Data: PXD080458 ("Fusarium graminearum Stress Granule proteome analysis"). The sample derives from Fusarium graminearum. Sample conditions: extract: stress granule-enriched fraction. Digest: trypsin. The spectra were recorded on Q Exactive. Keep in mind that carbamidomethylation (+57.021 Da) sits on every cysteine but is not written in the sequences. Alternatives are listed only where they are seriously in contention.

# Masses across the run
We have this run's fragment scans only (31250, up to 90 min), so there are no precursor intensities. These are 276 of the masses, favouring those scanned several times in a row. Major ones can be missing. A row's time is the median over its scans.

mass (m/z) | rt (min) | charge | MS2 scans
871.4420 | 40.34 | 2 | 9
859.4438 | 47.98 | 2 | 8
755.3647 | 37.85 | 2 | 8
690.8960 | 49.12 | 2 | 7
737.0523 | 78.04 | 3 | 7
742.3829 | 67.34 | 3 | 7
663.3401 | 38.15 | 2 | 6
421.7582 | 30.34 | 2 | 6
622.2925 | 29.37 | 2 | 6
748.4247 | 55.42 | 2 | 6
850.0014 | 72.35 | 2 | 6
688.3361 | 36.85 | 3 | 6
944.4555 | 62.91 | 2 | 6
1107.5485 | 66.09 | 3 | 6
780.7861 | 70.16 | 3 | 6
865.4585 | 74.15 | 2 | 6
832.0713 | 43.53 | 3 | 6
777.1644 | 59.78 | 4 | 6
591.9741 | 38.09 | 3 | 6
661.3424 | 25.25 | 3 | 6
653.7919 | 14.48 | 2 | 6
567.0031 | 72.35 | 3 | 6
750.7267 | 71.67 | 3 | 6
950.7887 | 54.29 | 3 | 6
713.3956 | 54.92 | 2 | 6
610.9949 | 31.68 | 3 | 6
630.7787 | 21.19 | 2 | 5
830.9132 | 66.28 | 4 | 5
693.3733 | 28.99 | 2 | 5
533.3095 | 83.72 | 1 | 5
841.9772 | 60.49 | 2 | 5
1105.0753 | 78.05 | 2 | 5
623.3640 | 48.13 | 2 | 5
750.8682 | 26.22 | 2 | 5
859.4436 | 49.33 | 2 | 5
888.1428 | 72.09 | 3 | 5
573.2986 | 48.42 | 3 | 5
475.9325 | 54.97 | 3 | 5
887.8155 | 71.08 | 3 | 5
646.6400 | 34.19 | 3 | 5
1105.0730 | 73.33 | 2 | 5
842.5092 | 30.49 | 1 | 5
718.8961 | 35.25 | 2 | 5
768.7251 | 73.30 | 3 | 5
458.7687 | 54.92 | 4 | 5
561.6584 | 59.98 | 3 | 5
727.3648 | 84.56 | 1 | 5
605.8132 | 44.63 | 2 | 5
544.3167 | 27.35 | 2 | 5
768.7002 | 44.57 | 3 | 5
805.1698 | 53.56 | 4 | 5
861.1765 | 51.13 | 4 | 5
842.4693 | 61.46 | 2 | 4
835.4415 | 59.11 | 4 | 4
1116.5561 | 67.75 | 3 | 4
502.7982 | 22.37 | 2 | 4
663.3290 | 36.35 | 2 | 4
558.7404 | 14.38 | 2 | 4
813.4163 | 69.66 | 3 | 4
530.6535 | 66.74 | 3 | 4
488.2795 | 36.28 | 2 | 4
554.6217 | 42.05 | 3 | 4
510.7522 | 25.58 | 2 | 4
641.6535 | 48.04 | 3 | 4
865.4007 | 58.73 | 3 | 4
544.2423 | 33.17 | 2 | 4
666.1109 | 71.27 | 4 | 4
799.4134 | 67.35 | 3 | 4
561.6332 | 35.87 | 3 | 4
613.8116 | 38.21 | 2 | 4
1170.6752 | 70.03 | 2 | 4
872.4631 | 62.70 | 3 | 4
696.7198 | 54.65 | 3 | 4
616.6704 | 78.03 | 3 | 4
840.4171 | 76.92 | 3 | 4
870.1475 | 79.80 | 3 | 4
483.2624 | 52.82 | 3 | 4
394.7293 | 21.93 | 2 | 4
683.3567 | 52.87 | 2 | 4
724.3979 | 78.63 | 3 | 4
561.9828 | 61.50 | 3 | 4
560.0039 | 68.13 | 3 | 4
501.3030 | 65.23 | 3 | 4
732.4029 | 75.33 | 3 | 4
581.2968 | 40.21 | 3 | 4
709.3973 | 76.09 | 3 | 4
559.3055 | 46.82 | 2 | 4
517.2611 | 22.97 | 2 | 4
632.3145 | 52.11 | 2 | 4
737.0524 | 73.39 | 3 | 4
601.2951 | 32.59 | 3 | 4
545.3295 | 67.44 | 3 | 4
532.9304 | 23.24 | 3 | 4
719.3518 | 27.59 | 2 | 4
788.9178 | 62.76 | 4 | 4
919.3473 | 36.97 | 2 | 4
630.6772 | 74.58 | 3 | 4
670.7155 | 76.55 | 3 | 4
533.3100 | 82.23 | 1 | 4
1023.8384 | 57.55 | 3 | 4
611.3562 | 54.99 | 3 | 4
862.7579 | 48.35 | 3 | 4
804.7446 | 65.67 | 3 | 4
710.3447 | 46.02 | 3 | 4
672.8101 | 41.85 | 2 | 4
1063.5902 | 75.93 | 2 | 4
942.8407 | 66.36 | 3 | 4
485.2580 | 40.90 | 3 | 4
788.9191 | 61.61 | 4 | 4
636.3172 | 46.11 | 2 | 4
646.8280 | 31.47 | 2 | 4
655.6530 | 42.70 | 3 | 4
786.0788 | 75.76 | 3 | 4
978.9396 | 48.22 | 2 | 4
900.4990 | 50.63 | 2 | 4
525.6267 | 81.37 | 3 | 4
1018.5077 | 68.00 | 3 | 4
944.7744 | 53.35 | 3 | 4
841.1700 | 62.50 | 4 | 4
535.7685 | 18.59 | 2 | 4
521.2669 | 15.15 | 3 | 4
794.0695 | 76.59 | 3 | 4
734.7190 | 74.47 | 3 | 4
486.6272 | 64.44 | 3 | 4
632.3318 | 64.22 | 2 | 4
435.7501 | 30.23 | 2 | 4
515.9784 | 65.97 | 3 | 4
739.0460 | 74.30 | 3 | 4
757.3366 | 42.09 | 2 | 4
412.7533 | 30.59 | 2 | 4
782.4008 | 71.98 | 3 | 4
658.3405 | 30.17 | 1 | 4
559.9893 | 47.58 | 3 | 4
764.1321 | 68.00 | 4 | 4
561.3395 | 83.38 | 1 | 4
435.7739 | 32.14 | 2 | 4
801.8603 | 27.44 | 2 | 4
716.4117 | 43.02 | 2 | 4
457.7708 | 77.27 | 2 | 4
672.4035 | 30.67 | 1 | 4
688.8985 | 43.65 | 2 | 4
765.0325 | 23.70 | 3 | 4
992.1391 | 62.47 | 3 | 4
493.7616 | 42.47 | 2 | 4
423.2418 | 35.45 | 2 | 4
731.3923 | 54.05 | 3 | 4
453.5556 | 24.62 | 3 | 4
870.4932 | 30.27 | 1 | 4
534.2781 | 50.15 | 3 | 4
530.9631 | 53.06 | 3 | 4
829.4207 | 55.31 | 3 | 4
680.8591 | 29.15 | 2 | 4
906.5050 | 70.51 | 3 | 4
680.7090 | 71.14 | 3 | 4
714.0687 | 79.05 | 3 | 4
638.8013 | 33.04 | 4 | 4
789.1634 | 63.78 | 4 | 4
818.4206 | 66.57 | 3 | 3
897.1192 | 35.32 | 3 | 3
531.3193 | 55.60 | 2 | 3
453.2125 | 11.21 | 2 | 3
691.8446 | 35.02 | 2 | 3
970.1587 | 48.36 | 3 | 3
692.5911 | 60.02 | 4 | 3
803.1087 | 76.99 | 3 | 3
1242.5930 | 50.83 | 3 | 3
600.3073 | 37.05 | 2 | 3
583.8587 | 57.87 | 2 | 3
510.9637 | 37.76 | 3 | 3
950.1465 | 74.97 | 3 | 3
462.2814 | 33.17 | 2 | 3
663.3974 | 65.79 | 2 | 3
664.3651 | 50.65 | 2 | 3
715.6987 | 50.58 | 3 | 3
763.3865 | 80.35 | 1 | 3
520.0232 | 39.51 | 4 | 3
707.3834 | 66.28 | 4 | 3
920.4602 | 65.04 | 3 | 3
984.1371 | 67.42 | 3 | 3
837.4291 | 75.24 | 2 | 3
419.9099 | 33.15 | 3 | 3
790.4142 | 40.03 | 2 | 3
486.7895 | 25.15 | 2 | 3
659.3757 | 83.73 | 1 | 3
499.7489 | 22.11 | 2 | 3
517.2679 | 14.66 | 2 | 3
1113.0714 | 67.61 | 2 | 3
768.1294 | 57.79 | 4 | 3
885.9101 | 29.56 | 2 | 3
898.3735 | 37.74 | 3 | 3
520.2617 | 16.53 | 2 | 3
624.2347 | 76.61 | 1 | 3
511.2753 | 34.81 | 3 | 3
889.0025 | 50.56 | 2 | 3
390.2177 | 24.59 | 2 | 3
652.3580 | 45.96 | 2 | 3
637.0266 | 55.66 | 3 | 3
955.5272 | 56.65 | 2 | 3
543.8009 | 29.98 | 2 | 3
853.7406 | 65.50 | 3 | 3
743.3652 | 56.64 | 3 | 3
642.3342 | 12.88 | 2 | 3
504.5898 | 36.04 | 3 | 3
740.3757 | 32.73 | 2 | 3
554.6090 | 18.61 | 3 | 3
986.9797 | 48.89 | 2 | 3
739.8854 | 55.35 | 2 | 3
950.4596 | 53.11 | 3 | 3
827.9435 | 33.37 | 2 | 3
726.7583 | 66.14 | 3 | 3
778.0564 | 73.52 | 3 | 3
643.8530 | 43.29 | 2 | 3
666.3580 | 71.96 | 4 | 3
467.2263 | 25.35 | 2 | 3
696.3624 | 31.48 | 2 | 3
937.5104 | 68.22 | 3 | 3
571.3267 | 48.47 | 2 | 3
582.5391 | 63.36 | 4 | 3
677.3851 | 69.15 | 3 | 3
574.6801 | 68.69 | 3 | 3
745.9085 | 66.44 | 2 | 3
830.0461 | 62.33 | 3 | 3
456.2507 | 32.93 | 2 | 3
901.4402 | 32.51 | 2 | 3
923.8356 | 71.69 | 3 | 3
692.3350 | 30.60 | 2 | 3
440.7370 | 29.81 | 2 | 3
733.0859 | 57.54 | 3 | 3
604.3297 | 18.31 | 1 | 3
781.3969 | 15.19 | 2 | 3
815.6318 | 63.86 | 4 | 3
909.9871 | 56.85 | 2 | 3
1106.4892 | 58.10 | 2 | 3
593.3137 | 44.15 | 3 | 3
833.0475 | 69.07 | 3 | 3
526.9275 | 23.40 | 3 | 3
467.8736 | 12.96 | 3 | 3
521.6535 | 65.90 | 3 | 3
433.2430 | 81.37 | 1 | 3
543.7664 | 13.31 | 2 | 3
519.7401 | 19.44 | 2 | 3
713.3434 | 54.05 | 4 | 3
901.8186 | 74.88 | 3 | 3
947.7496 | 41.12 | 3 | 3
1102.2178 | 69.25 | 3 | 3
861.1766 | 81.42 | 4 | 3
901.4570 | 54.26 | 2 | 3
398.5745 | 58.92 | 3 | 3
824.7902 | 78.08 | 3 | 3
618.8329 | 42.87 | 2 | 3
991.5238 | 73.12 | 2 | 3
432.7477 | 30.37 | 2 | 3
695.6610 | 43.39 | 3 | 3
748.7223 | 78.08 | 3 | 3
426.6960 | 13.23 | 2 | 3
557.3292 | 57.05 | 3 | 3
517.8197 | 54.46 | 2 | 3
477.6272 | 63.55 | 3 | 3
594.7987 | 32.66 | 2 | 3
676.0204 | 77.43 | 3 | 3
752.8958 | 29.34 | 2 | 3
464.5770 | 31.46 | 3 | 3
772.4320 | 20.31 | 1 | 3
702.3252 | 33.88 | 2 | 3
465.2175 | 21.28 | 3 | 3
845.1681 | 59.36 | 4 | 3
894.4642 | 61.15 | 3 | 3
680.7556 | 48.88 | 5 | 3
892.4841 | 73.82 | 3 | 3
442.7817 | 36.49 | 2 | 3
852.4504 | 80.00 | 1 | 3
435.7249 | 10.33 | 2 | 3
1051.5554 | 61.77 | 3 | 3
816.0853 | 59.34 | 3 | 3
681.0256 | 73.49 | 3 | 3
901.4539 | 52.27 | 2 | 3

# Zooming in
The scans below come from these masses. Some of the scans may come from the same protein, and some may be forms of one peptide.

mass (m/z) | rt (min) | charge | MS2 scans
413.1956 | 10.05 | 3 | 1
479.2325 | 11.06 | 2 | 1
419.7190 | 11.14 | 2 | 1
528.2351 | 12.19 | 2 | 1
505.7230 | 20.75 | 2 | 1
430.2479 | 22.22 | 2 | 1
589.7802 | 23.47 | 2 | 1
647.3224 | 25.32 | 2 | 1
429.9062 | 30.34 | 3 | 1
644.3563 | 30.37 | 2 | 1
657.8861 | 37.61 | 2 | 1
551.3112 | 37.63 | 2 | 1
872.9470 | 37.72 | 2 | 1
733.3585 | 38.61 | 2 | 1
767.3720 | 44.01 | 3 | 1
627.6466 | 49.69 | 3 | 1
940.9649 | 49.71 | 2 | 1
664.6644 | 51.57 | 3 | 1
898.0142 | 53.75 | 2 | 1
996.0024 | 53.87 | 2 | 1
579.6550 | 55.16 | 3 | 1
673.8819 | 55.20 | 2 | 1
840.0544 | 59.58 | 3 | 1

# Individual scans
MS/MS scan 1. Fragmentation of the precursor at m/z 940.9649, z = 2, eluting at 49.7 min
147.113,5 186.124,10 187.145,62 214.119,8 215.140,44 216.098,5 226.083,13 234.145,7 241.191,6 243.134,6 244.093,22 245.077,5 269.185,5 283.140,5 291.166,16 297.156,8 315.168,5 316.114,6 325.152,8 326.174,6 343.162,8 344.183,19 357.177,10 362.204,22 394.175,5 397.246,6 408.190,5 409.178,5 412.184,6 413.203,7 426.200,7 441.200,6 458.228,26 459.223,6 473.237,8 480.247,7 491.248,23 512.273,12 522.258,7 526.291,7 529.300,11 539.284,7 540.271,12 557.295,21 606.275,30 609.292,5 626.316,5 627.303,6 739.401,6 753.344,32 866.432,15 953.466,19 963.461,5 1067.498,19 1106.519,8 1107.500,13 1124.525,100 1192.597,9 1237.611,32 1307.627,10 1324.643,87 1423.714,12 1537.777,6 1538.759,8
Ion assignments:
1124.525 y(11)
1324.643 y(13)
187.145 a(2)
215.140 b(2)
1237.611 y(12)
753.344 y(7)
606.275 y(6)
458.228 b(4)
491.248 y(5)
362.204 y(4)
244.093 EN internal
557.295 b(5)
344.183 b(3)
1067.498 y(10)
953.466 y(9)
291.166 y(3)
866.432 y(8)
226.083 EN-H2O internal
1107.500 y(11)-NH3
1423.714 y(14)
540.271 b(5)-NH3
529.300 a(5)
357.177 LEN internal
1307.627 y(13)-NH3
186.124 NV-CO internal
343.162 ENV internal
214.119 NV internal
297.156 NSL-H2O internal
1106.519 y(11)-H2O
473.237 y(5)-H2O
325.152 ENV-H2O internal
539.284 b(5)-H2O
234.145 y(2)
243.134 LE internal
739.401 b(7)-H2O
316.114 DEA internal
627.303 b(6)-NH3
326.174 b(3)-H2O
441.200 b(4)-NH3
147.113 y(1)
216.098 AGS internal
245.077 DE internal
626.316 b(6)-H2O
315.168 NSL internal
Proposed sequence: TLENVSIGNSLFDEAGSK
Reliability: 0.99
From: Phosphoglycerate kinase (FUG_LOCUS133264, A0A679NZP7, Gibberella zeae)

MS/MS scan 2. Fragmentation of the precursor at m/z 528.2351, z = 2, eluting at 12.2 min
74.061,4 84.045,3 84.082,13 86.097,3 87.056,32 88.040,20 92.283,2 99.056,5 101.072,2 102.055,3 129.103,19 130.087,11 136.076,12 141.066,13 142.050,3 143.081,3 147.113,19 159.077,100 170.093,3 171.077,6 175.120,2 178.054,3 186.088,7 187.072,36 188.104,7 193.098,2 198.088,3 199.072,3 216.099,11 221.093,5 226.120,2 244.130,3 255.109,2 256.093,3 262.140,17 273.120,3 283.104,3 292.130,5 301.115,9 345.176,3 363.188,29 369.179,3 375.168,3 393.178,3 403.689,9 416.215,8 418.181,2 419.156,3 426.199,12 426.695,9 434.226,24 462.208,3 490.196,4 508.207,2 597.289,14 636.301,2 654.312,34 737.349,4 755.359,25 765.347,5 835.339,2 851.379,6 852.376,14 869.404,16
Ion assignments:
159.077 a(2)
187.072 b(2)
654.312 y(6)
87.056 immonium N
363.188 y(3)
755.359 y(7)
434.226 y(4)
88.040 a(1)
147.113 y(1)
129.103 y(1)-H2O
262.140 y(2)
869.404 y(8)
852.376 y(8)-NH3
597.289 y(5)
84.082 immonium K-NH3
426.199 y(8)-H2O 2+
136.076 immonium Y
130.087 y(1)-NH3
216.099 NT internal
301.115 b(3)
426.695 y(8)-NH3 2+
416.215 y(4)-H2O
188.104 NT-CO internal
186.088 AN internal
221.093 GY internal
292.130 GYA internal
737.349 y(7)-H2O
74.061 immonium T
198.088 NT-H2O internal
244.130 y(2)-H2O
369.179 y(7)-H2O 2+
273.120 a(3)
462.208 y(9)-NH3 2+
283.104 b(3)-H2O
393.178 TGYA internal
345.176 y(3)-H2O
636.301 y(6)-H2O
193.098 GY-CO internal
Proposed sequence: DANTGYATDK
Reliability: 0.99
From: Phosphoglycerate kinase (FUG_LOCUS133264, A0A679NZP7, Gibberella zeae)

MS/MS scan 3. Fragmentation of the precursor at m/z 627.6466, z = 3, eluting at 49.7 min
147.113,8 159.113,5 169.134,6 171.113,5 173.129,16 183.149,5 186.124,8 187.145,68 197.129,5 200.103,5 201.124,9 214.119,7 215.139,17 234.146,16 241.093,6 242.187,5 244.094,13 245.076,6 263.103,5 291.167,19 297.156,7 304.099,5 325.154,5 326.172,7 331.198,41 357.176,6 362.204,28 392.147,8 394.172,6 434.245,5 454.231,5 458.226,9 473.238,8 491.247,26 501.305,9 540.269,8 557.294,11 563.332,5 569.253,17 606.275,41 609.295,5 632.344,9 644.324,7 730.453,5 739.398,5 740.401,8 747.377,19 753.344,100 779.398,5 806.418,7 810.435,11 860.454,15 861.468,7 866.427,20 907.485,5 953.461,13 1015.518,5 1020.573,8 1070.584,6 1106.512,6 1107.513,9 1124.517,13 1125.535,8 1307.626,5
Same neutral mass as scan 1, in a different charge state and at about the same time. The peaks in common include that scan's y(3), y(4), y(5), y(6), y(7), y(8), y(9) and y(11).
Ion assignments:
753.344 y(7)
187.145 a(2)
606.275 y(6)
362.204 y(4)
491.247 y(5)
866.427 y(8)
291.167 y(3)
215.139 b(2)
173.129 SI-CO internal
234.146 y(2)
953.461 y(9)
1124.517 y(11)
244.094 EN internal
557.294 b(5)
201.124 SI internal
458.226 b(4)
1107.513 y(11)-H2O isotope
147.113 y(1)
540.269 b(5)-NH3
473.238 y(5)-H2O
186.124 NV-CO internal
392.147 FDE internal
644.324 b(6)
326.172 b(3)-H2O
214.119 NV internal
1106.512 y(11)-H2O
245.076 DE internal
357.176 LEN internal
739.398 b(7)-H2O
1307.626 y(13)-NH3
263.103 FD internal
1015.518 b(10)
171.113 IG internal
197.129 b(2)-H2O
Proposed sequence: TLENVSIGNSLFDEAGSK
Reliability: 0.99
From: Phosphoglycerate kinase (FUG_LOCUS133264, A0A679NZP7, Gibberella zeae)

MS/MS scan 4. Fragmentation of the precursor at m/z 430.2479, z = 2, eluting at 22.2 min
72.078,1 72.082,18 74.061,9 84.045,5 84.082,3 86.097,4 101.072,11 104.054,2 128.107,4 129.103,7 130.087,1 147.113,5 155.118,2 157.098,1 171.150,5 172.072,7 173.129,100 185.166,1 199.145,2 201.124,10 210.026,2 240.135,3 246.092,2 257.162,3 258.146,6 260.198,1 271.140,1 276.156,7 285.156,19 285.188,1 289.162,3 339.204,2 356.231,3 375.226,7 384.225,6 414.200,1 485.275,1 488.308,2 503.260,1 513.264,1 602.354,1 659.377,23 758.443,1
Ion assignments:
173.129 a(2)
659.377 y(6)
285.156 GNL internal
72.082 immonium V
201.124 b(2)
74.061 a(1)
172.072 GN internal
276.156 y(2)
375.226 y(3)
129.103 y(1)-H2O
384.225 VGNL internal
258.146 b(3)
147.113 y(1)
84.045 immonium E-H2O
86.097 immonium L/I
240.135 b(3)-H2O
84.082 immonium K-NH3
488.308 y(4)
602.354 y(5)
758.443 y(7)
130.087 y(1)-NH3
271.140 VGN internal
157.098 VG internal
485.275 b(5)
Proposed sequence: TVGNLVEK
Reliability: 0.99
From: Phosphoglycerate kinase (FUG_LOCUS133264, A0A679NZP7, Gibberella zeae)

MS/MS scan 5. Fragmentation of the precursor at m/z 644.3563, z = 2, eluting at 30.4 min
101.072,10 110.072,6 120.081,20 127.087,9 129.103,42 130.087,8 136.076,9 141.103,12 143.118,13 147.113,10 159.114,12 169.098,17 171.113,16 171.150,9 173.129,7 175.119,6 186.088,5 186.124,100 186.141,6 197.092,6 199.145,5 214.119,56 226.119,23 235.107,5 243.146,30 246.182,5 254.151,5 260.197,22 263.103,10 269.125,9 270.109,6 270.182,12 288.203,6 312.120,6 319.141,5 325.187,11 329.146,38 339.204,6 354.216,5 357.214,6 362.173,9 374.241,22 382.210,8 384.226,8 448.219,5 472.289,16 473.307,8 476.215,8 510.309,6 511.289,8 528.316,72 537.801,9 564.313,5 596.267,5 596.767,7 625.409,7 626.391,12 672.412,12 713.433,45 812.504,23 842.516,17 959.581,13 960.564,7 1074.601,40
Ion assignments:
186.124 a(2)
528.316 y(5)
214.119 b(2)
713.433 y(7)
129.103 y(1)-H2O
1074.601 y(10)
329.146 b(3)
812.504 y(8)
260.197 y(2)
374.241 y(3)
120.081 immonium F
147.113 y(1)
263.103 DF internal
269.125 PGN internal
362.173 VDF internal
537.801 y(10) 2+
130.087 y(1)-NH3
476.215 b(4)
511.289 y(5)-NH3
382.210 PGNL internal
312.120 b(3)-NH3
197.092 b(2)-NH3
448.219 a(4)
235.107 DF-CO internal
Proposed sequence: NVDFVGKPGNLK
Reliability: 0.99
From: Mitochondrial inner membrane protease ATP23 (FUG_LOCUS245026, A0A2H3FHR5, Gibberella zeae)

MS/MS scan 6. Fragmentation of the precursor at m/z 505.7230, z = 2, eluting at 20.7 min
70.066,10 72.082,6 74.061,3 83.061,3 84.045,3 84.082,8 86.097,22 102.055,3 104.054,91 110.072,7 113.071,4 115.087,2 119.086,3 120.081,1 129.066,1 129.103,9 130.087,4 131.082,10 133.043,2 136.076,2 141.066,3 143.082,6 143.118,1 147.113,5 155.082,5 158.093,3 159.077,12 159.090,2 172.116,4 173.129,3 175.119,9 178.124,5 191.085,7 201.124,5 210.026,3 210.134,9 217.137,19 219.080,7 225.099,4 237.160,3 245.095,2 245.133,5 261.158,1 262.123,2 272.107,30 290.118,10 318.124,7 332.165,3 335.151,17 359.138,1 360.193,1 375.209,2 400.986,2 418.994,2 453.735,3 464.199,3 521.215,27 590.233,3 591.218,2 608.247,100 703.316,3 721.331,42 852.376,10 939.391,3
Ion assignments:
608.247 y(5)
104.054 immonium M
721.331 y(6)
272.107 b(3)-H2O
521.215 y(4)
86.097 immonium L/I
217.137 ML-CO internal
335.151 y(2)
159.077 b(2)
852.376 y(7)
290.118 b(3)
131.082 a(2)
175.119 y(1)
318.124 y(2)-NH3
219.080 SM internal
191.085 SM-CO internal
245.133 ML internal
201.124 LS internal
102.055 immonium E
141.066 b(2)-H2O
84.045 immonium E-H2O
703.316 y(6)-H2O
173.129 LS-CO internal
332.165 SML internal
158.093 y(1)-NH3
590.233 y(5)-H2O
464.199 y(3)
262.123 a(3)
133.043 immonium C(cam)
591.218 y(5)-NH3
Proposed sequence: ASMLSGECR
Reliability: 0.99
From: Mitochondrial inner membrane protease ATP23 (FUG_LOCUS245026, A0A2H3FHR5, Gibberella zeae)

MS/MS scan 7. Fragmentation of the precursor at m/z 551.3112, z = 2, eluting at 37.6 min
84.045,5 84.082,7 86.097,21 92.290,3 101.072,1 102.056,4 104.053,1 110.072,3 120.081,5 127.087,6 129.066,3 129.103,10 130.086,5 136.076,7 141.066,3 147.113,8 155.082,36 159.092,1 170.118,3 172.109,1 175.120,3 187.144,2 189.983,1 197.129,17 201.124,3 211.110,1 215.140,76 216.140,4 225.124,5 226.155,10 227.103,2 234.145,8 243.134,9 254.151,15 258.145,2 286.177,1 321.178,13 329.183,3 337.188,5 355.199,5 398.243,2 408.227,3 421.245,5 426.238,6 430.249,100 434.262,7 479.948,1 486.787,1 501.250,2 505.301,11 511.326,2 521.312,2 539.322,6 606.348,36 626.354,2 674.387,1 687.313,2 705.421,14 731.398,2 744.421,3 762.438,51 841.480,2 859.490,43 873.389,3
Ion assignments:
430.249 y(9) 2+
215.140 a(2)
762.438 y(8)
859.490 y(9)
606.348 y(6)
155.082 PG internal
86.097 immonium L/I
254.151 PGV internal
705.421 y(7)
321.178 y(3)
505.301 y(5)
129.103 y(1)-H2O
243.134 b(2)
234.145 y(2)
147.113 y(1)
434.262 y(4)
84.082 immonium K-NH3
426.238 PGVTA internal
539.322 PGVTAL internal
127.087 PG-CO internal
225.124 b(2)-H2O
355.199 PGVT internal
421.245 y(9)-H2O 2+
130.086 y(1)-NH3
84.045 immonium E-H2O
102.056 a(1)
744.421 y(8)-H2O
329.183 GVTA internal
201.124 VT internal
841.480 y(9)-H2O
258.145 GVT internal
486.787 y(10) 2+
286.177 TAL internal
Proposed sequence: ELPGVTALSSK
Reliability: 0.99
From: Phosphoglycerate kinase (FUG_LOCUS133264, A0A679NZP7, Gibberella zeae)

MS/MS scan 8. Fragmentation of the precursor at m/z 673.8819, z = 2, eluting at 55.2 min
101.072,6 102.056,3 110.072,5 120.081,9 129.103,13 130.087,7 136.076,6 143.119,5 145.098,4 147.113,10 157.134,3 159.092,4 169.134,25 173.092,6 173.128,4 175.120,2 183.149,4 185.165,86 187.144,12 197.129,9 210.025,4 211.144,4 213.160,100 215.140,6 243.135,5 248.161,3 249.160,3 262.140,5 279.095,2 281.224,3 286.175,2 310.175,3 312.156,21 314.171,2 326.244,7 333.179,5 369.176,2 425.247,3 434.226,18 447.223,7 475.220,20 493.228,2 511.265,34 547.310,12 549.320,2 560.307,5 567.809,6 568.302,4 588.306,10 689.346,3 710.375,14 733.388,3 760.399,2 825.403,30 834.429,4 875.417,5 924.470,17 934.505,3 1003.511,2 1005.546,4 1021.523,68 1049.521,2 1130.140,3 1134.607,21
Ion assignments:
213.160 b(2)
185.165 a(2)
1021.523 y(9)
511.265 y(9) 2+
825.403 y(7)
169.134 PV-CO internal
1134.607 y(10)
312.156 PVD internal
475.220 PVDY internal
434.226 y(4)
924.470 y(8)
710.375 y(6)
129.103 y(1)-H2O
187.144 IT-CO internal
547.310 y(5)
147.113 y(1)
588.306 PVDYI internal
197.129 PV internal
130.087 y(1)-NH3
326.244 b(3)
567.809 y(10) 2+
215.140 IT internal
136.076 immonium Y
173.092 TA internal
333.179 y(3)
262.140 y(2)
145.098 TA-CO internal
211.144 LP internal
183.149 LP-CO internal
1003.511 y(9)-H2O
493.228 DYIT internal
286.175 ITA internal
Proposed sequence: LVLPVDYITADK
Reliability: 0.99
From: Phosphoglycerate kinase (FUG_LOCUS133264, A0A679NZP7, Gibberella zeae)

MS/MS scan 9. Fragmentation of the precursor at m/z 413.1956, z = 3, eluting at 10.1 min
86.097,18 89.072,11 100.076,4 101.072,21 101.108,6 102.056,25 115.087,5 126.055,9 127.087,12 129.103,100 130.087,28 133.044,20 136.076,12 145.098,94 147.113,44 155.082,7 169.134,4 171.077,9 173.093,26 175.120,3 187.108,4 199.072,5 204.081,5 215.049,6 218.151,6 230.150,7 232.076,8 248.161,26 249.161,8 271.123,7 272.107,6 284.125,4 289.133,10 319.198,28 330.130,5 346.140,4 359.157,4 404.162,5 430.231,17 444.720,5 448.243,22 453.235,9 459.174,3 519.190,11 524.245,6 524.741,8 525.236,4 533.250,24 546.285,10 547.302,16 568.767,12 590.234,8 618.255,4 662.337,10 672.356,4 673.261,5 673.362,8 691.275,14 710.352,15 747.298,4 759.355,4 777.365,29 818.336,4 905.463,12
Ion assignments:
129.103 y(1)-H2O
145.098 a(2)
147.113 y(1)
777.365 y(7)
130.087 y(1)-NH3
319.198 y(3)
173.093 b(2)
248.161 y(2)
102.056 immonium E
533.250 y(9) 2+
448.243 y(4)
133.044 immonium C(cam)
430.231 y(4)-H2O
691.275 b(6)
568.767 y(10) 2+
905.463 y(8)
519.190 CKDD internal
289.133 CK internal
662.337 y(6)
453.235 y(8) 2+
524.741 y(9)-NH3 2+
232.076 AC internal
230.150 y(2)-H2O
155.082 b(2)-H2O
524.245 y(9)-H2O 2+
101.108 immonium K
404.162 CKD internal
444.720 y(8)-NH3 2+
330.130 DDV internal
204.081 AC-CO internal
673.261 b(6)-H2O
759.355 y(7)-H2O
359.157 KDD internal
346.140 b(6) 2+
459.174 DDVE internal
Proposed sequence: TACKDDVEATK
Reliability: 0.99
From: Mitochondrial inner membrane protease ATP23 (FUG_LOCUS245026, A0A2H3FHR5, Gibberella zeae)

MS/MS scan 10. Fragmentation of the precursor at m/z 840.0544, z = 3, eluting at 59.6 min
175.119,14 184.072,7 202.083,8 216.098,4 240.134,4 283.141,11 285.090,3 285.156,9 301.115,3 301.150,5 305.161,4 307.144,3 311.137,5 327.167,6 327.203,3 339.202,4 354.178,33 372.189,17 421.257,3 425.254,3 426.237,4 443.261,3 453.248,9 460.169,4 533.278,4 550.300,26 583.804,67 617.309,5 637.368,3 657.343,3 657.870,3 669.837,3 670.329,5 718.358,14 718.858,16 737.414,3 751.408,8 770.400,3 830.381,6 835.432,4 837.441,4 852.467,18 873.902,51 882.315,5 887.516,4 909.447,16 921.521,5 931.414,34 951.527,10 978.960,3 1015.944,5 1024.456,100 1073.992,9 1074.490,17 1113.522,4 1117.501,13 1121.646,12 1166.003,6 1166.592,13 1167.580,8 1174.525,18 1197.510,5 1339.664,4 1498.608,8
Ion assignments:
1024.456 y(16) 2+
583.804 y(9) 2+
873.902 y(14) 2+
931.414 y(15) 2+
354.178 b(4)-H2O
550.300 y(4)
1174.525 y(19) 2+
1074.490 y(17) 2+ isotope
372.189 b(4)
909.447 y(7)
175.119 y(1)
1117.501 y(18) 2+
1166.592 y(9)
283.141 VNS-H2O internal
1073.992 y(17) 2+
453.248 b(5)-H2O
285.156 b(3)
202.083 NS internal
184.072 NS-H2O internal
1166.003 y(19)-NH3 2+
830.381 y(13) 2+
301.150 VNS internal
1015.944 y(16)-NH3 2+
533.278 y(8) 2+
305.161 y(2)-NH3
421.257 y(3)
657.343 b(6)
Proposed sequence: AVNSVWDSCFADTRPFDEVFR
Reliability: 0.99
From: Mitochondrial inner membrane protease ATP23 (FUG_LOCUS245026, A0A2H3FHR5, Gibberella zeae)

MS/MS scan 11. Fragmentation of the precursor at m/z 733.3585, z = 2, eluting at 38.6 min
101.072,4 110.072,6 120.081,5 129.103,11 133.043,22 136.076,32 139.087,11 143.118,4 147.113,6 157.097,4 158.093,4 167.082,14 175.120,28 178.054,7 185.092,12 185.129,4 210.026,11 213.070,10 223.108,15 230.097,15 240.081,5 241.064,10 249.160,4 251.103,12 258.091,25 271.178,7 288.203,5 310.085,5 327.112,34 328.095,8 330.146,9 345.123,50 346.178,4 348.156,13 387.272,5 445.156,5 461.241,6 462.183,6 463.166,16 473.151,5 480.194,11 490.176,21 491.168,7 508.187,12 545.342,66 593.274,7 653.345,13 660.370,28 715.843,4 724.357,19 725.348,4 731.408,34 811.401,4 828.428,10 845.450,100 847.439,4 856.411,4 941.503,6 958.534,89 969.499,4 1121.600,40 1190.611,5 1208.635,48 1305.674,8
Ion assignments:
845.450 y(8)
958.534 y(9)
545.342 y(5)
345.123 b(3)
1208.635 y(11)
1121.600 y(10)
731.408 y(7)
327.112 b(3)-H2O
136.076 immonium Y
175.120 y(1)
660.370 y(6)
258.091 b(2)
133.043 a(1)
490.176 b(4)-H2O
724.357 precursor-H2O 2+
230.097 a(2)
223.108 SY-CO internal
167.082 PS-H2O internal
653.345 y(12) 2+
348.156 PSY internal
251.103 SY internal
508.187 b(4)
185.092 PS internal
480.194 a(4)
828.428 y(8)-NH3
330.146 PSY-H2O internal
1305.674 y(12)
271.178 y(2)-NH3
461.241 PSYL internal
941.503 y(9)-NH3
1190.611 y(11)-H2O
240.081 b(2)-H2O
387.272 y(3)
288.203 y(2)
158.093 y(1)-NH3
157.097 PS-CO internal
Proposed sequence: CPSYLNADGTVLR
Reliability: 0.99
From: Mitochondrial inner membrane protease ATP23 (FUG_LOCUS245026, A0A2H3FHR5, Gibberella zeae)

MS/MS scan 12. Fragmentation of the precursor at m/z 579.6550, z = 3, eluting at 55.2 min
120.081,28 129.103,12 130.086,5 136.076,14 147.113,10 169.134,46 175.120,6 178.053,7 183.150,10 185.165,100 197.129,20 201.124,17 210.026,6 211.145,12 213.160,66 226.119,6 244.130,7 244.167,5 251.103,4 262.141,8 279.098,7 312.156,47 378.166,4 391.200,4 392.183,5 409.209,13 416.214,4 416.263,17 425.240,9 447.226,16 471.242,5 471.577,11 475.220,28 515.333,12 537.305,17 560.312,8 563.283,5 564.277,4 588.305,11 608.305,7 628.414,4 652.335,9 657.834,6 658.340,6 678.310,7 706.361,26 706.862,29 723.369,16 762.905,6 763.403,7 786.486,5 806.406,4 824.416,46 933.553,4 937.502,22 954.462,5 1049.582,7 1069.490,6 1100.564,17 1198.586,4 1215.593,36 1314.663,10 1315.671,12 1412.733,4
Against scan 8, this peptide measures about 390.19 Da heavier. Shared peaks include that scan's b(2), y(1) and y(2). Moved by the same mass: scan 8's y(3) to 723.369 (y(6) here), y(4) to 824.416 (y(7) here), y(5) to 937.502 (y(8) here), y(6) to 1100.564 (y(9) here), y(7) to 1215.593 (y(10) here).
Ion assignments:
185.165 a(2)
213.160 b(2)
312.156 PVD internal
169.134 PV-CO internal
824.416 y(7)
1215.593 y(10)
706.862 y(12) 2+ isotope
475.220 PVDY internal
120.081 immonium F
706.361 y(12) 2+
937.502 y(8)
197.129 PV internal
1100.564 y(9)
537.305 y(4)
723.369 y(6)
136.076 immonium Y
409.209 y(3)
211.145 LP internal
1315.671 y(11) isotope
129.103 y(1)-H2O
588.305 PVDYI internal
147.113 y(1)
183.150 LP-CO internal
1314.663 y(11)
652.335 y(5)
425.240 LPVD internal
262.141 y(2)
244.130 y(2)-H2O
279.098 DY internal
763.403 y(13) 2+ isotope
608.305 y(10) 2+
658.340 y(11) 2+ isotope
762.905 y(13) 2+
657.834 y(11) 2+
471.242 y(12) 3+
130.086 y(1)-NH3
392.183 y(3)-NH3
416.214 TADK internal
806.406 y(7)-H2O
391.200 y(3)-H2O
251.103 DY-CO internal
378.166 VDY internal
Proposed sequence: LVLPVDYITADKFDK
Reliability: 0.99
From: Phosphoglycerate kinase (FUG_LOCUS133264, A0A679NZP7, Gibberella zeae)

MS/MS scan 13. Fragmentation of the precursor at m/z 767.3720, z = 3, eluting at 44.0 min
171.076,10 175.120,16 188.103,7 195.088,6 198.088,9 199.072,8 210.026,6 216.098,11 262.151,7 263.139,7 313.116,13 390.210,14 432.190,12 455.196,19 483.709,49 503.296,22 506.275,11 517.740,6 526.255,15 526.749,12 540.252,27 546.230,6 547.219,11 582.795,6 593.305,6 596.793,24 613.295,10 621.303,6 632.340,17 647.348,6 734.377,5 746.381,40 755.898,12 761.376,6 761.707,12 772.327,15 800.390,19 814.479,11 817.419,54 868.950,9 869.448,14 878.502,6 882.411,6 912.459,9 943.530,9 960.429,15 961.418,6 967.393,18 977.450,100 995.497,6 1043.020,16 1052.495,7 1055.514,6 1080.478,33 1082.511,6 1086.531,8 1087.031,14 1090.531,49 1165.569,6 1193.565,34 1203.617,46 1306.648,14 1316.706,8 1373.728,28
Ion assignments:
977.450 y(8)
817.419 y(7)
483.709 b(10)-H2O 2+
1090.531 y(9)
1203.617 y(10)
746.381 y(6)
1193.565 b(12)-NH3
1080.478 b(11)-NH3
1373.728 y(12)
540.252 b(11)-H2O 2+
596.793 b(12)-H2O 2+
503.296 y(4)
800.390 y(7)-NH3
455.196 b(9)-H2O 2+
967.393 b(10)-NH3
632.340 y(5)
1043.020 y(19) 2+
175.120 y(1)
772.327 b(8)-H2O
960.429 y(8)-NH3
390.210 y(3)
869.448 y(15) 2+ isotope
1306.648 b(13)-NH3
1087.031 y(20) 2+ isotope
313.116 b(4)-NH3
755.898 y(13) 2+
761.707 precursor-NH3 3+
216.098 b(2)
547.219 b(6)-NH3
868.950 y(15) 2+
912.459 y(16) 2+
198.088 b(2)-H2O
199.072 b(2)-NH3
1086.531 y(20) 2+
1316.706 y(11)
188.103 a(2)
262.151 y(2)
195.088 HG internal
546.230 b(6)-H2O
593.305 y(10)-H2O 2+
761.376 precursor-H2O 3+
Proposed sequence: QSGGFSPEHGILICANEIQSR
Reliability: 0.99
From: Mitochondrial inner membrane protease ATP23 (FUG_LOCUS245026, A0A2H3FHR5, Gibberella zeae)

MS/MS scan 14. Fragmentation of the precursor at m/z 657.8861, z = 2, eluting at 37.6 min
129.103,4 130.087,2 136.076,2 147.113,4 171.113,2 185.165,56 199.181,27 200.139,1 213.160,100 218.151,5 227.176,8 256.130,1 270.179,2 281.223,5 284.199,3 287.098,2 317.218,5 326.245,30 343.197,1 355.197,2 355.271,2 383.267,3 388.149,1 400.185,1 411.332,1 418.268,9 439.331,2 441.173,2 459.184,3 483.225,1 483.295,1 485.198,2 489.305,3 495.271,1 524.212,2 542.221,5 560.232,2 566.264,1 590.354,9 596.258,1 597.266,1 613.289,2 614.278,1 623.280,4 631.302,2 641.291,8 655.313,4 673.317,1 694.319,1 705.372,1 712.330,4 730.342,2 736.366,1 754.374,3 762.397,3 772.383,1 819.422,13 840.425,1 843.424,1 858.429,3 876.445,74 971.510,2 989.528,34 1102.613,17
Ion assignments:
213.160 b(2)
876.445 y(10)
185.165 a(2)
989.528 y(11)
326.245 b(3)
199.181 II-CO internal
1102.613 y(12)
819.422 y(9)
590.354 y(6)
418.268 y(4)
227.176 II internal
317.218 y(3)
218.151 y(2)
147.113 y(1)
129.103 y(1)-H2O
489.305 y(5)
284.199 IIG internal
762.397 y(8)
858.429 y(10)-H2O
383.267 VIIG internal
287.098 GGGD internal
130.087 y(1)-NH3
171.113 IG internal
439.331 b(4)
971.510 y(11)-H2O
495.271 y(11) 2+
343.197 ATVA internal
411.332 a(4)
200.139 y(2)-H2O
Proposed sequence: IVIIGGGDTATVAK
Reliability: 0.99
From: Phosphoglycerate kinase (FUG_LOCUS133264, A0A679NZP7, Gibberella zeae)

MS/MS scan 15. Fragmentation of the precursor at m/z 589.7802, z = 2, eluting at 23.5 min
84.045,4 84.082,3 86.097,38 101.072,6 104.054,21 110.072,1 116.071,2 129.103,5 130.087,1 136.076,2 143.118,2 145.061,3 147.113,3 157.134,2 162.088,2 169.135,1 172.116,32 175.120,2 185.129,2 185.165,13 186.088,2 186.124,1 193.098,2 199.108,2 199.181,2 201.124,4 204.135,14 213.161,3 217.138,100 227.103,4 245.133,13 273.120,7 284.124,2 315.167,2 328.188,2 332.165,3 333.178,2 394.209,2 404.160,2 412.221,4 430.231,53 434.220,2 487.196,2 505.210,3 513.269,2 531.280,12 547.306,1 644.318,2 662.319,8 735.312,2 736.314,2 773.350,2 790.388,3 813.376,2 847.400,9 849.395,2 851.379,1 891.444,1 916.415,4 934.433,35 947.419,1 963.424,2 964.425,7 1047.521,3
Ion assignments:
217.138 a(2)
430.231 y(4)
86.097 immonium L/I
934.433 y(9)
104.054 immonium M
204.135 y(2)
245.133 b(2)
531.280 y(5)
847.400 y(8)
662.319 y(6)
273.120 SGQ internal
101.072 immonium Q
129.103 y(1)-H2O
412.221 y(4)-H2O
201.124 IS internal
916.415 y(9)-H2O
84.045 immonium E-H2O
227.103 PE internal
147.113 y(1)
84.082 immonium K-NH3
1047.521 y(10)
145.061 SG internal
332.165 b(3)
186.088 GQ internal
333.178 y(3)
315.167 y(3)-H2O
284.124 PEG internal
513.269 y(5)-H2O
404.160 SGQM internal
773.350 y(7)-NH3
199.108 TP internal
130.087 y(1)-NH3
186.124 y(2)-H2O
Proposed sequence: MISGQMTPEGK
Reliability: 0.99
From: Mitochondrial inner membrane protease ATP23 (FUG_LOCUS245026, A0A2H3FHR5, Gibberella zeae)

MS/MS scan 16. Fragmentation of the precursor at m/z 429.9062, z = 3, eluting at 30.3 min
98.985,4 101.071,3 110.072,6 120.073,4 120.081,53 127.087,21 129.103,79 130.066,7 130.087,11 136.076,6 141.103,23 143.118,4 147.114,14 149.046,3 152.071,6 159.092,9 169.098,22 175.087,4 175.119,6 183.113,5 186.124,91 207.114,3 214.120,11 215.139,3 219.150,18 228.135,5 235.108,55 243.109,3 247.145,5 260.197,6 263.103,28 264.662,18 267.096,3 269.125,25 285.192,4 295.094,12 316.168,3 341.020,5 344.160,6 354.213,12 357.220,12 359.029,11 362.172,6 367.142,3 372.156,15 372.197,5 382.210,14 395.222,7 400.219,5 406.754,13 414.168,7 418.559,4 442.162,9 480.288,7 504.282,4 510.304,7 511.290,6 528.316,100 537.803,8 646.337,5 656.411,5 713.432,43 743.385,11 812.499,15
The same neutral mass as scan 5, in a different charge state and at about the same time. Shared peaks include that scan's b(2), y(1), y(2), y(5), y(7), y(8) and y(10) 2+.
Ion assignments:
528.316 y(5)
186.124 a(2)
129.103 y(1)-H2O
235.108 DF-CO internal
120.081 immonium F
713.432 y(7)
263.103 DF internal
269.125 PGN internal
264.662 y(5) 2+
219.150 FV-CO internal
812.499 y(8)
147.114 y(1)
382.210 PGNL internal
406.754 y(8) 2+
357.220 y(7) 2+
130.087 y(1)-NH3
214.120 b(2)
537.803 y(10) 2+
480.288 y(9) 2+
511.290 y(5)-NH3
260.197 y(2)
362.172 VDF internal
656.411 y(6)
228.135 NL internal
247.145 FV internal
285.192 VGK internal
Proposed sequence: NVDFVGKPGNLK
Reliability: 0.99
From: Mitochondrial inner membrane protease ATP23 (FUG_LOCUS245026, A0A2H3FHR5, Gibberella zeae)

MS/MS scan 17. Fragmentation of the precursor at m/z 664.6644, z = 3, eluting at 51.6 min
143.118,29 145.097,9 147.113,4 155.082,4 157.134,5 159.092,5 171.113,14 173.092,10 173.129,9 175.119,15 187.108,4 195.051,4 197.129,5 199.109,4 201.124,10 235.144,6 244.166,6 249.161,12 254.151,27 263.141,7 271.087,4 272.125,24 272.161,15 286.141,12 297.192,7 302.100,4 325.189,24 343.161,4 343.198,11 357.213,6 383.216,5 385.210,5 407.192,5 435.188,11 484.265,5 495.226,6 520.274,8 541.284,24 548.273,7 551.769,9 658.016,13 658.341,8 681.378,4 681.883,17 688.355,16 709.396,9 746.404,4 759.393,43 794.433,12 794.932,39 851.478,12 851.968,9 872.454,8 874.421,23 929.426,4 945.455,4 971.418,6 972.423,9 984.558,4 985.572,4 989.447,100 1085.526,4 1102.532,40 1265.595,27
Ion assignments:
989.447 y(9)
759.393 y(7)
1102.532 y(10)
143.118 a(2)
1265.595 y(11)
254.151 b(3)-H2O
541.284 y(5)
272.125 GDV internal
325.189 b(4)-H2O
874.421 y(8)
688.355 y(6)
272.161 b(3)
175.119 y(1)
171.113 b(2)
286.141 LGD internal
343.198 b(4)
435.188 GDVY internal
173.092 TA internal
145.097 TA-CO internal
551.769 y(10) 2+
709.396 b(8)-H2O
972.423 y(9)-NH3
872.454 b(9)-H2O
263.141 VY internal
244.166 a(3)
495.226 y(9) 2+
235.144 VY-CO internal
385.210 LGDV internal
383.216 y(3)
484.265 y(4)
302.100 N[Deamidated]DA internal
155.082 TA-H2O internal
Proposed sequence: GLTALGDVYIN[Deamidated]DAFGTAHR
Reliability: 0.99
From: Phosphoglycerate kinase (FUG_LOCUS133264, A0A679NZP7, Gibberella zeae)

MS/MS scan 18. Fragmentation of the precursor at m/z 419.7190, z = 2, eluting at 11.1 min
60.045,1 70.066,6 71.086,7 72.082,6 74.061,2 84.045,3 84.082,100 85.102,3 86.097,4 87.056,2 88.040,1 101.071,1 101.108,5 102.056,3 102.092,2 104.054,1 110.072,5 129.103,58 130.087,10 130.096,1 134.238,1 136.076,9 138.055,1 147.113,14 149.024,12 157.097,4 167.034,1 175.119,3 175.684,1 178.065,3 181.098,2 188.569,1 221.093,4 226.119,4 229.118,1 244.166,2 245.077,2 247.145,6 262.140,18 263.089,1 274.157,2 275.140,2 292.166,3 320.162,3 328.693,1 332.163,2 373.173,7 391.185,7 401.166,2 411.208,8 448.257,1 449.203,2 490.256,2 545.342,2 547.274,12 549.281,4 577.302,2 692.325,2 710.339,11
Ion assignments:
84.082 immonium K-NH3
129.103 y(1)-H2O
262.140 y(2)
147.113 y(1)
547.274 y(5)
710.339 y(6)
130.087 y(1)-NH3
136.076 immonium Y
411.208 precursor-NH3 2+
373.173 y(3)-H2O
391.185 y(3)
72.082 immonium V
101.108 a(1)
292.166 b(2)
102.056 immonium E
84.045 immonium E-H2O
320.162 YGV internal
274.157 b(2)-H2O
275.140 b(2)-NH3
449.203 YGVE internal
490.256 y(4)
577.302 b(5)
401.166 GVED internal
332.163 b(3)-NH3
692.325 b(6)
88.040 immonium D
448.257 b(4)
Proposed sequence: KYGVEDK
Reliability: 0.99
From: Phosphoglycerate kinase (FUG_LOCUS133264, A0A679NZP7, Gibberella zeae)

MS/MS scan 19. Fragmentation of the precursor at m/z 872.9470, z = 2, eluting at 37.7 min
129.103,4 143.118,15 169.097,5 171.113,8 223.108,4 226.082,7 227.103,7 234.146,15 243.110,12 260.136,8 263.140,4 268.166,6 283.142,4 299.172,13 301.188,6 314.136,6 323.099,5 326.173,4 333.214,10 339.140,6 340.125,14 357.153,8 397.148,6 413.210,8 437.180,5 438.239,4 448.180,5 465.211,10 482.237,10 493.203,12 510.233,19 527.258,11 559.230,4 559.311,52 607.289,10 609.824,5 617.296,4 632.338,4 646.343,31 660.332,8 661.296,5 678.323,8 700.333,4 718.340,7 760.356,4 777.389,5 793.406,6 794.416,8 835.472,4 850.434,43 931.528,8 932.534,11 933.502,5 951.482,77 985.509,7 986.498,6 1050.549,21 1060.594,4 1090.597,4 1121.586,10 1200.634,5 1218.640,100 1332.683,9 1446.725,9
Ion assignments:
1218.640 y(12)
951.482 y(9)
559.311 y(5)
850.434 y(8)
646.343 y(6)
1050.549 y(10)
510.233 b(5)-NH3
143.118 a(2)
234.146 y(2)
299.172 b(3)
243.110 QN internal
527.258 b(5)
333.214 y(3)
607.289 b(6)-NH3
1121.586 y(11)
1446.725 y(14)
1332.683 y(13)
794.416 b(8)
357.153 QNN internal
171.113 b(2)
678.323 b(7)-NH3
227.103 PE internal
793.406 y(7)
268.166 PAV internal
314.136 SPE internal
169.097 PA internal
1200.634 y(12)-H2O
609.824 y(12) 2+
777.389 b(8)-NH3
326.173 PEV internal
283.142 NPA internal
129.103 y(1)-H2O
Proposed sequence: GIQNNPAVTGFSPEVSK
Reliability: 0.99
From: Mitochondrial inner membrane protease ATP23 (FUG_LOCUS245026, A0A2H3FHR5, Gibberella zeae)

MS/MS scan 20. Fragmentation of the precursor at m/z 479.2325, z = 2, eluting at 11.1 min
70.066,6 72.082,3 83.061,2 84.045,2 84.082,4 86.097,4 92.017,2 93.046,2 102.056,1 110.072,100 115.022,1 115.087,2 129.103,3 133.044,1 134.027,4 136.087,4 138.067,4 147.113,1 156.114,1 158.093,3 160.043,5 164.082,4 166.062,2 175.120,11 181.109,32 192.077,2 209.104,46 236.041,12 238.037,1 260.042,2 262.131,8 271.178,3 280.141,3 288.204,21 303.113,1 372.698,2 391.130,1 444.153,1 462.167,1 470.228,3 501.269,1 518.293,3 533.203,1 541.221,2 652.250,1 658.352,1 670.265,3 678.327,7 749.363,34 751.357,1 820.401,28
Ion assignments:
110.072 immonium H
209.104 b(2)
749.363 y(6)
181.109 a(2)
820.401 y(7)
288.204 y(2)
175.120 y(1)
262.131 b(3)-H2O
678.327 y(5)
86.097 immonium L/I
518.293 y(4)
271.178 y(2)-NH3
670.265 b(6)
158.093 y(1)-NH3
280.141 b(3)
470.228 precursor-H2O 2+
84.045 immonium E-H2O
541.221 b(5)
303.113 AAC internal
462.167 ACTE internal
391.130 CTE internal
501.269 y(4)-NH3
652.250 b(6)-H2O
102.056 immonium E
133.044 immonium C(cam)
Proposed sequence: HAACTEIR
Reliability: 0.99
From: Mitochondrial inner membrane protease ATP23 (FUG_LOCUS245026, A0A2H3FHR5, Gibberella zeae)

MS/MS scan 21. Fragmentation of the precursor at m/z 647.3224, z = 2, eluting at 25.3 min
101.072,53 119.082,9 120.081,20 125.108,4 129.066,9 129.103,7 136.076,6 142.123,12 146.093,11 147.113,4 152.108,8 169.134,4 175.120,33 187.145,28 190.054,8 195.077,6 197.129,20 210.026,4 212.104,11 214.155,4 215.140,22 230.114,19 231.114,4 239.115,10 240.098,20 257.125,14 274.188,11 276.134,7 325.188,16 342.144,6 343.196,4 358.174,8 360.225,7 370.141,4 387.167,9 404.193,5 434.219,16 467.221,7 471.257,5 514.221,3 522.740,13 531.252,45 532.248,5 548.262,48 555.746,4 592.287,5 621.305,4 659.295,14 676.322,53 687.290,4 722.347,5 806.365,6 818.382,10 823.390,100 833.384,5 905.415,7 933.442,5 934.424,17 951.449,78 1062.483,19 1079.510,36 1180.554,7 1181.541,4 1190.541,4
Ion assignments:
823.390 y(6)
951.449 y(7)
101.072 immonium Q
676.322 y(5)
548.262 y(4)
1079.510 y(8)
175.120 y(1)
187.145 a(2)
215.140 b(2)
197.129 b(2)-H2O
120.081 immonium F
230.114 TQ internal
1062.483 y(8)-NH3
934.424 y(7)-NH3
325.188 b(3)-H2O
434.219 y(3)
257.125 QQ internal
659.295 y(5)-NH3
274.188 y(2)
212.104 TQ-H2O internal
358.174 TQQ internal
1180.554 y(9)
276.134 QF internal
806.365 y(6)-NH3
404.193 QQF internal
471.257 b(4)
343.196 b(3)
Proposed sequence: LTQQFQNCVR
Reliability: 0.99
From: Mitochondrial inner membrane protease ATP23 (FUG_LOCUS245026, A0A2H3FHR5, Gibberella zeae)

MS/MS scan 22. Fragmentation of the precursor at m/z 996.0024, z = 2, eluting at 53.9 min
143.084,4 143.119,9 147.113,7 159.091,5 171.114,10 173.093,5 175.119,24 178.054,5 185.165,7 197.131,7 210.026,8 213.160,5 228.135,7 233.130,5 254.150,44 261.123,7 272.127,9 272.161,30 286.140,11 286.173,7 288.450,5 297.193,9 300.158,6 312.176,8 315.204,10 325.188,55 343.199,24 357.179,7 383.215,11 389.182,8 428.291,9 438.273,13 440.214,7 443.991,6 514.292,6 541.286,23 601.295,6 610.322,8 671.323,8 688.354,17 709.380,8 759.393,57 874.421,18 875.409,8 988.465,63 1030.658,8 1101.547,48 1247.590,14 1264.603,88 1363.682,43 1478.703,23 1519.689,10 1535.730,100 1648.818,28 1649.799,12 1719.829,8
Relative to scan 17, the neutral mass is about 0.98 Da lighter. Shared peaks include scan 17's b(3), b(4), y(1), y(3), y(5), y(6), y(7) and y(8). Shifted by that mass: scan 17's y(9) to 988.465, y(10) to 1101.547, y(11) to 1264.603.
Ion assignments:
1535.730 y(14)
1264.603 y(11)
988.465 y(9)
759.393 y(7)
325.188 b(4)-H2O
1101.547 y(10)
254.150 b(3)-H2O
1363.682 y(12)
272.161 b(3)
1648.818 y(15)
175.119 y(1)
343.199 b(4)
1478.703 y(13)
541.286 y(5)
874.421 y(8)
688.354 y(6)
1247.590 y(11)-NH3
438.273 b(5)-H2O
286.140 LGD internal
383.215 y(3)
315.204 a(4)
171.114 b(2)
143.119 a(2)
272.127 GDV internal
610.322 b(7)-H2O
1719.829 y(16)
671.323 y(6)-NH3
312.176 y(2)
709.380 b(8)-H2O
357.179 ALGD internal
228.135 IN internal
173.093 TA internal
Proposed sequence: GLTALGDVYINDAFGTAHR
Reliability: 0.99
From: Phosphoglycerate kinase (FUG_LOCUS133264, A0A679NZP7, Gibberella zeae)

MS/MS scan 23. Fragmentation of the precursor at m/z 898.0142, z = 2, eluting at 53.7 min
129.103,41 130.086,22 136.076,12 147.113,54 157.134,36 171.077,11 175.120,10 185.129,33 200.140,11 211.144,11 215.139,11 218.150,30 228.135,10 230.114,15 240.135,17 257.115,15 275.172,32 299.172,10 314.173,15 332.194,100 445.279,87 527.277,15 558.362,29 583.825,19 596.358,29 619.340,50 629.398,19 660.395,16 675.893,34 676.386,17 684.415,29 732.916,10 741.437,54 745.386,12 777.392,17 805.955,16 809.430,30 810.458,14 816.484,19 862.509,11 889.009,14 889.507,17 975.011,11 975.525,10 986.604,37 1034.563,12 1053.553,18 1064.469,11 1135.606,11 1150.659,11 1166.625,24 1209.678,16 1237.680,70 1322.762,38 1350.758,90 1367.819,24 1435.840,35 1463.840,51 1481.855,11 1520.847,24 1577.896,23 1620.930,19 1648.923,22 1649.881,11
Ion assignments:
332.194 y(4)
1350.758 b(12)
445.279 y(5)
1237.680 b(11)
741.437 y(14) 2+
147.113 y(1)
1463.840 b(13)
619.340 b(11) 2+
129.103 y(1)-H2O
1322.762 a(12)
986.604 y(10)
157.134 a(2)
1435.840 a(13)
185.129 b(2)
275.172 y(3)
809.430 b(7)
218.150 y(2)
684.415 y(13) 2+
558.362 y(6)
1520.847 b(14)
1367.819 y(13)
1166.625 b(10)
1577.896 b(15)
130.086 y(1)-NH3
1648.923 b(16)
1620.930 a(16)
583.825 b(10) 2+
629.398 y(7)
1053.553 b(9)
889.507 precursor-NH3 2+
1209.678 a(11)
805.955 y(15) 2+
527.277 b(9) 2+
314.173 b(3)
889.009 precursor-H2O 2+
862.509 y(16) 2+
200.140 y(2)-H2O
1481.855 y(14)
732.916 y(14)-NH3 2+
228.135 LGG internal
299.172 LGGA internal
Proposed sequence: ALENPQRPFLAILGGAK
Reliability: 0.99
From: Phosphoglycerate kinase (FUG_LOCUS133264, A0A679NZP7, Gibberella zeae)

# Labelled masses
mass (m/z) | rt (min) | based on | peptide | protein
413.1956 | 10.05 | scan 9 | TACKDDVEATK | Mitochondrial inner membrane protease ATP23 (A0A2H3FHR5)
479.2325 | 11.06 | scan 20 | HAACTEIR | Mitochondrial inner membrane protease ATP23 (A0A2H3FHR5)
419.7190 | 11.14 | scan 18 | KYGVEDK | Phosphoglycerate kinase (A0A679NZP7)
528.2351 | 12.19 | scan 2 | DANTGYATDK | Phosphoglycerate kinase (A0A679NZP7)
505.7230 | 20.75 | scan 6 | ASMLSGECR | Mitochondrial inner membrane protease ATP23 (A0A2H3FHR5)
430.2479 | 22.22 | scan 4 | TVGNLVEK | Phosphoglycerate kinase (A0A679NZP7)
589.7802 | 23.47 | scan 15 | MISGQMTPEGK | Mitochondrial inner membrane protease ATP23 (A0A2H3FHR5)
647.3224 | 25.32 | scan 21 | LTQQFQNCVR | Mitochondrial inner membrane protease ATP23 (A0A2H3FHR5)
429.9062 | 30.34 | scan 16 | NVDFVGKPGNLK | Mitochondrial inner membrane protease ATP23 (A0A2H3FHR5)
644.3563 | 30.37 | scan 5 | NVDFVGKPGNLK | Mitochondrial inner membrane protease ATP23 (A0A2H3FHR5)
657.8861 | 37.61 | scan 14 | IVIIGGGDTATVAK | Phosphoglycerate kinase (A0A679NZP7)
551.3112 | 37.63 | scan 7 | ELPGVTALSSK | Phosphoglycerate kinase (A0A679NZP7)
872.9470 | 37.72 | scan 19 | GIQNNPAVTGFSPEVSK | Mitochondrial inner membrane protease ATP23 (A0A2H3FHR5)
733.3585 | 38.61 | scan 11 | CPSYLNADGTVLR | Mitochondrial inner membrane protease ATP23 (A0A2H3FHR5)
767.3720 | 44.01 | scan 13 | QSGGFSPEHGILICANEIQSR | Mitochondrial inner membrane protease ATP23 (A0A2H3FHR5)
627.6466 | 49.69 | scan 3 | TLENVSIGNSLFDEAGSK | Phosphoglycerate kinase (A0A679NZP7)
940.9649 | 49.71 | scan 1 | TLENVSIGNSLFDEAGSK | Phosphoglycerate kinase (A0A679NZP7)
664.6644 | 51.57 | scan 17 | GLTALGDVYIN[Deamidated]DAFGTAHR | Phosphoglycerate kinase (A0A679NZP7)
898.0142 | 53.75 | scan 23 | ALENPQRPFLAILGGAK | Phosphoglycerate kinase (A0A679NZP7)
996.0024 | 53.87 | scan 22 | GLTALGDVYINDAFGTAHR | Phosphoglycerate kinase (A0A679NZP7)
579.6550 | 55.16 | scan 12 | LVLPVDYITADKFDK | Phosphoglycerate kinase (A0A679NZP7)
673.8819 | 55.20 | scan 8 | LVLPVDYITADK | Phosphoglycerate kinase (A0A679NZP7)
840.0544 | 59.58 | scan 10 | AVNSVWDSCFADTRPFDEVFR | Mitochondrial inner membrane protease ATP23 (A0A2H3FHR5)

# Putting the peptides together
- Scans 1, 2, 3, 4, 7, 8, 12, 14, 17, 18, 22 and 23: 10 peptides of Phosphoglycerate kinase (FUG_LOCUS133264, A0A679NZP7, Gibberella zeae). These scans cover residues 269-287, 316-332, 363-388, 396-420, 485-505 and 524-534 of its 534 residues.
- Scans 5, 6, 9, 10, 11, 13, 15, 16, 19, 20 and 21: 10 peptides of Mitochondrial inner membrane protease ATP23 (FUG_LOCUS245026, A0A2H3FHR5, Gibberella zeae). These scans cover residues 25-41, 48-58, 115-148, 170-198, 211-220 and 231-262 of its 262 residues.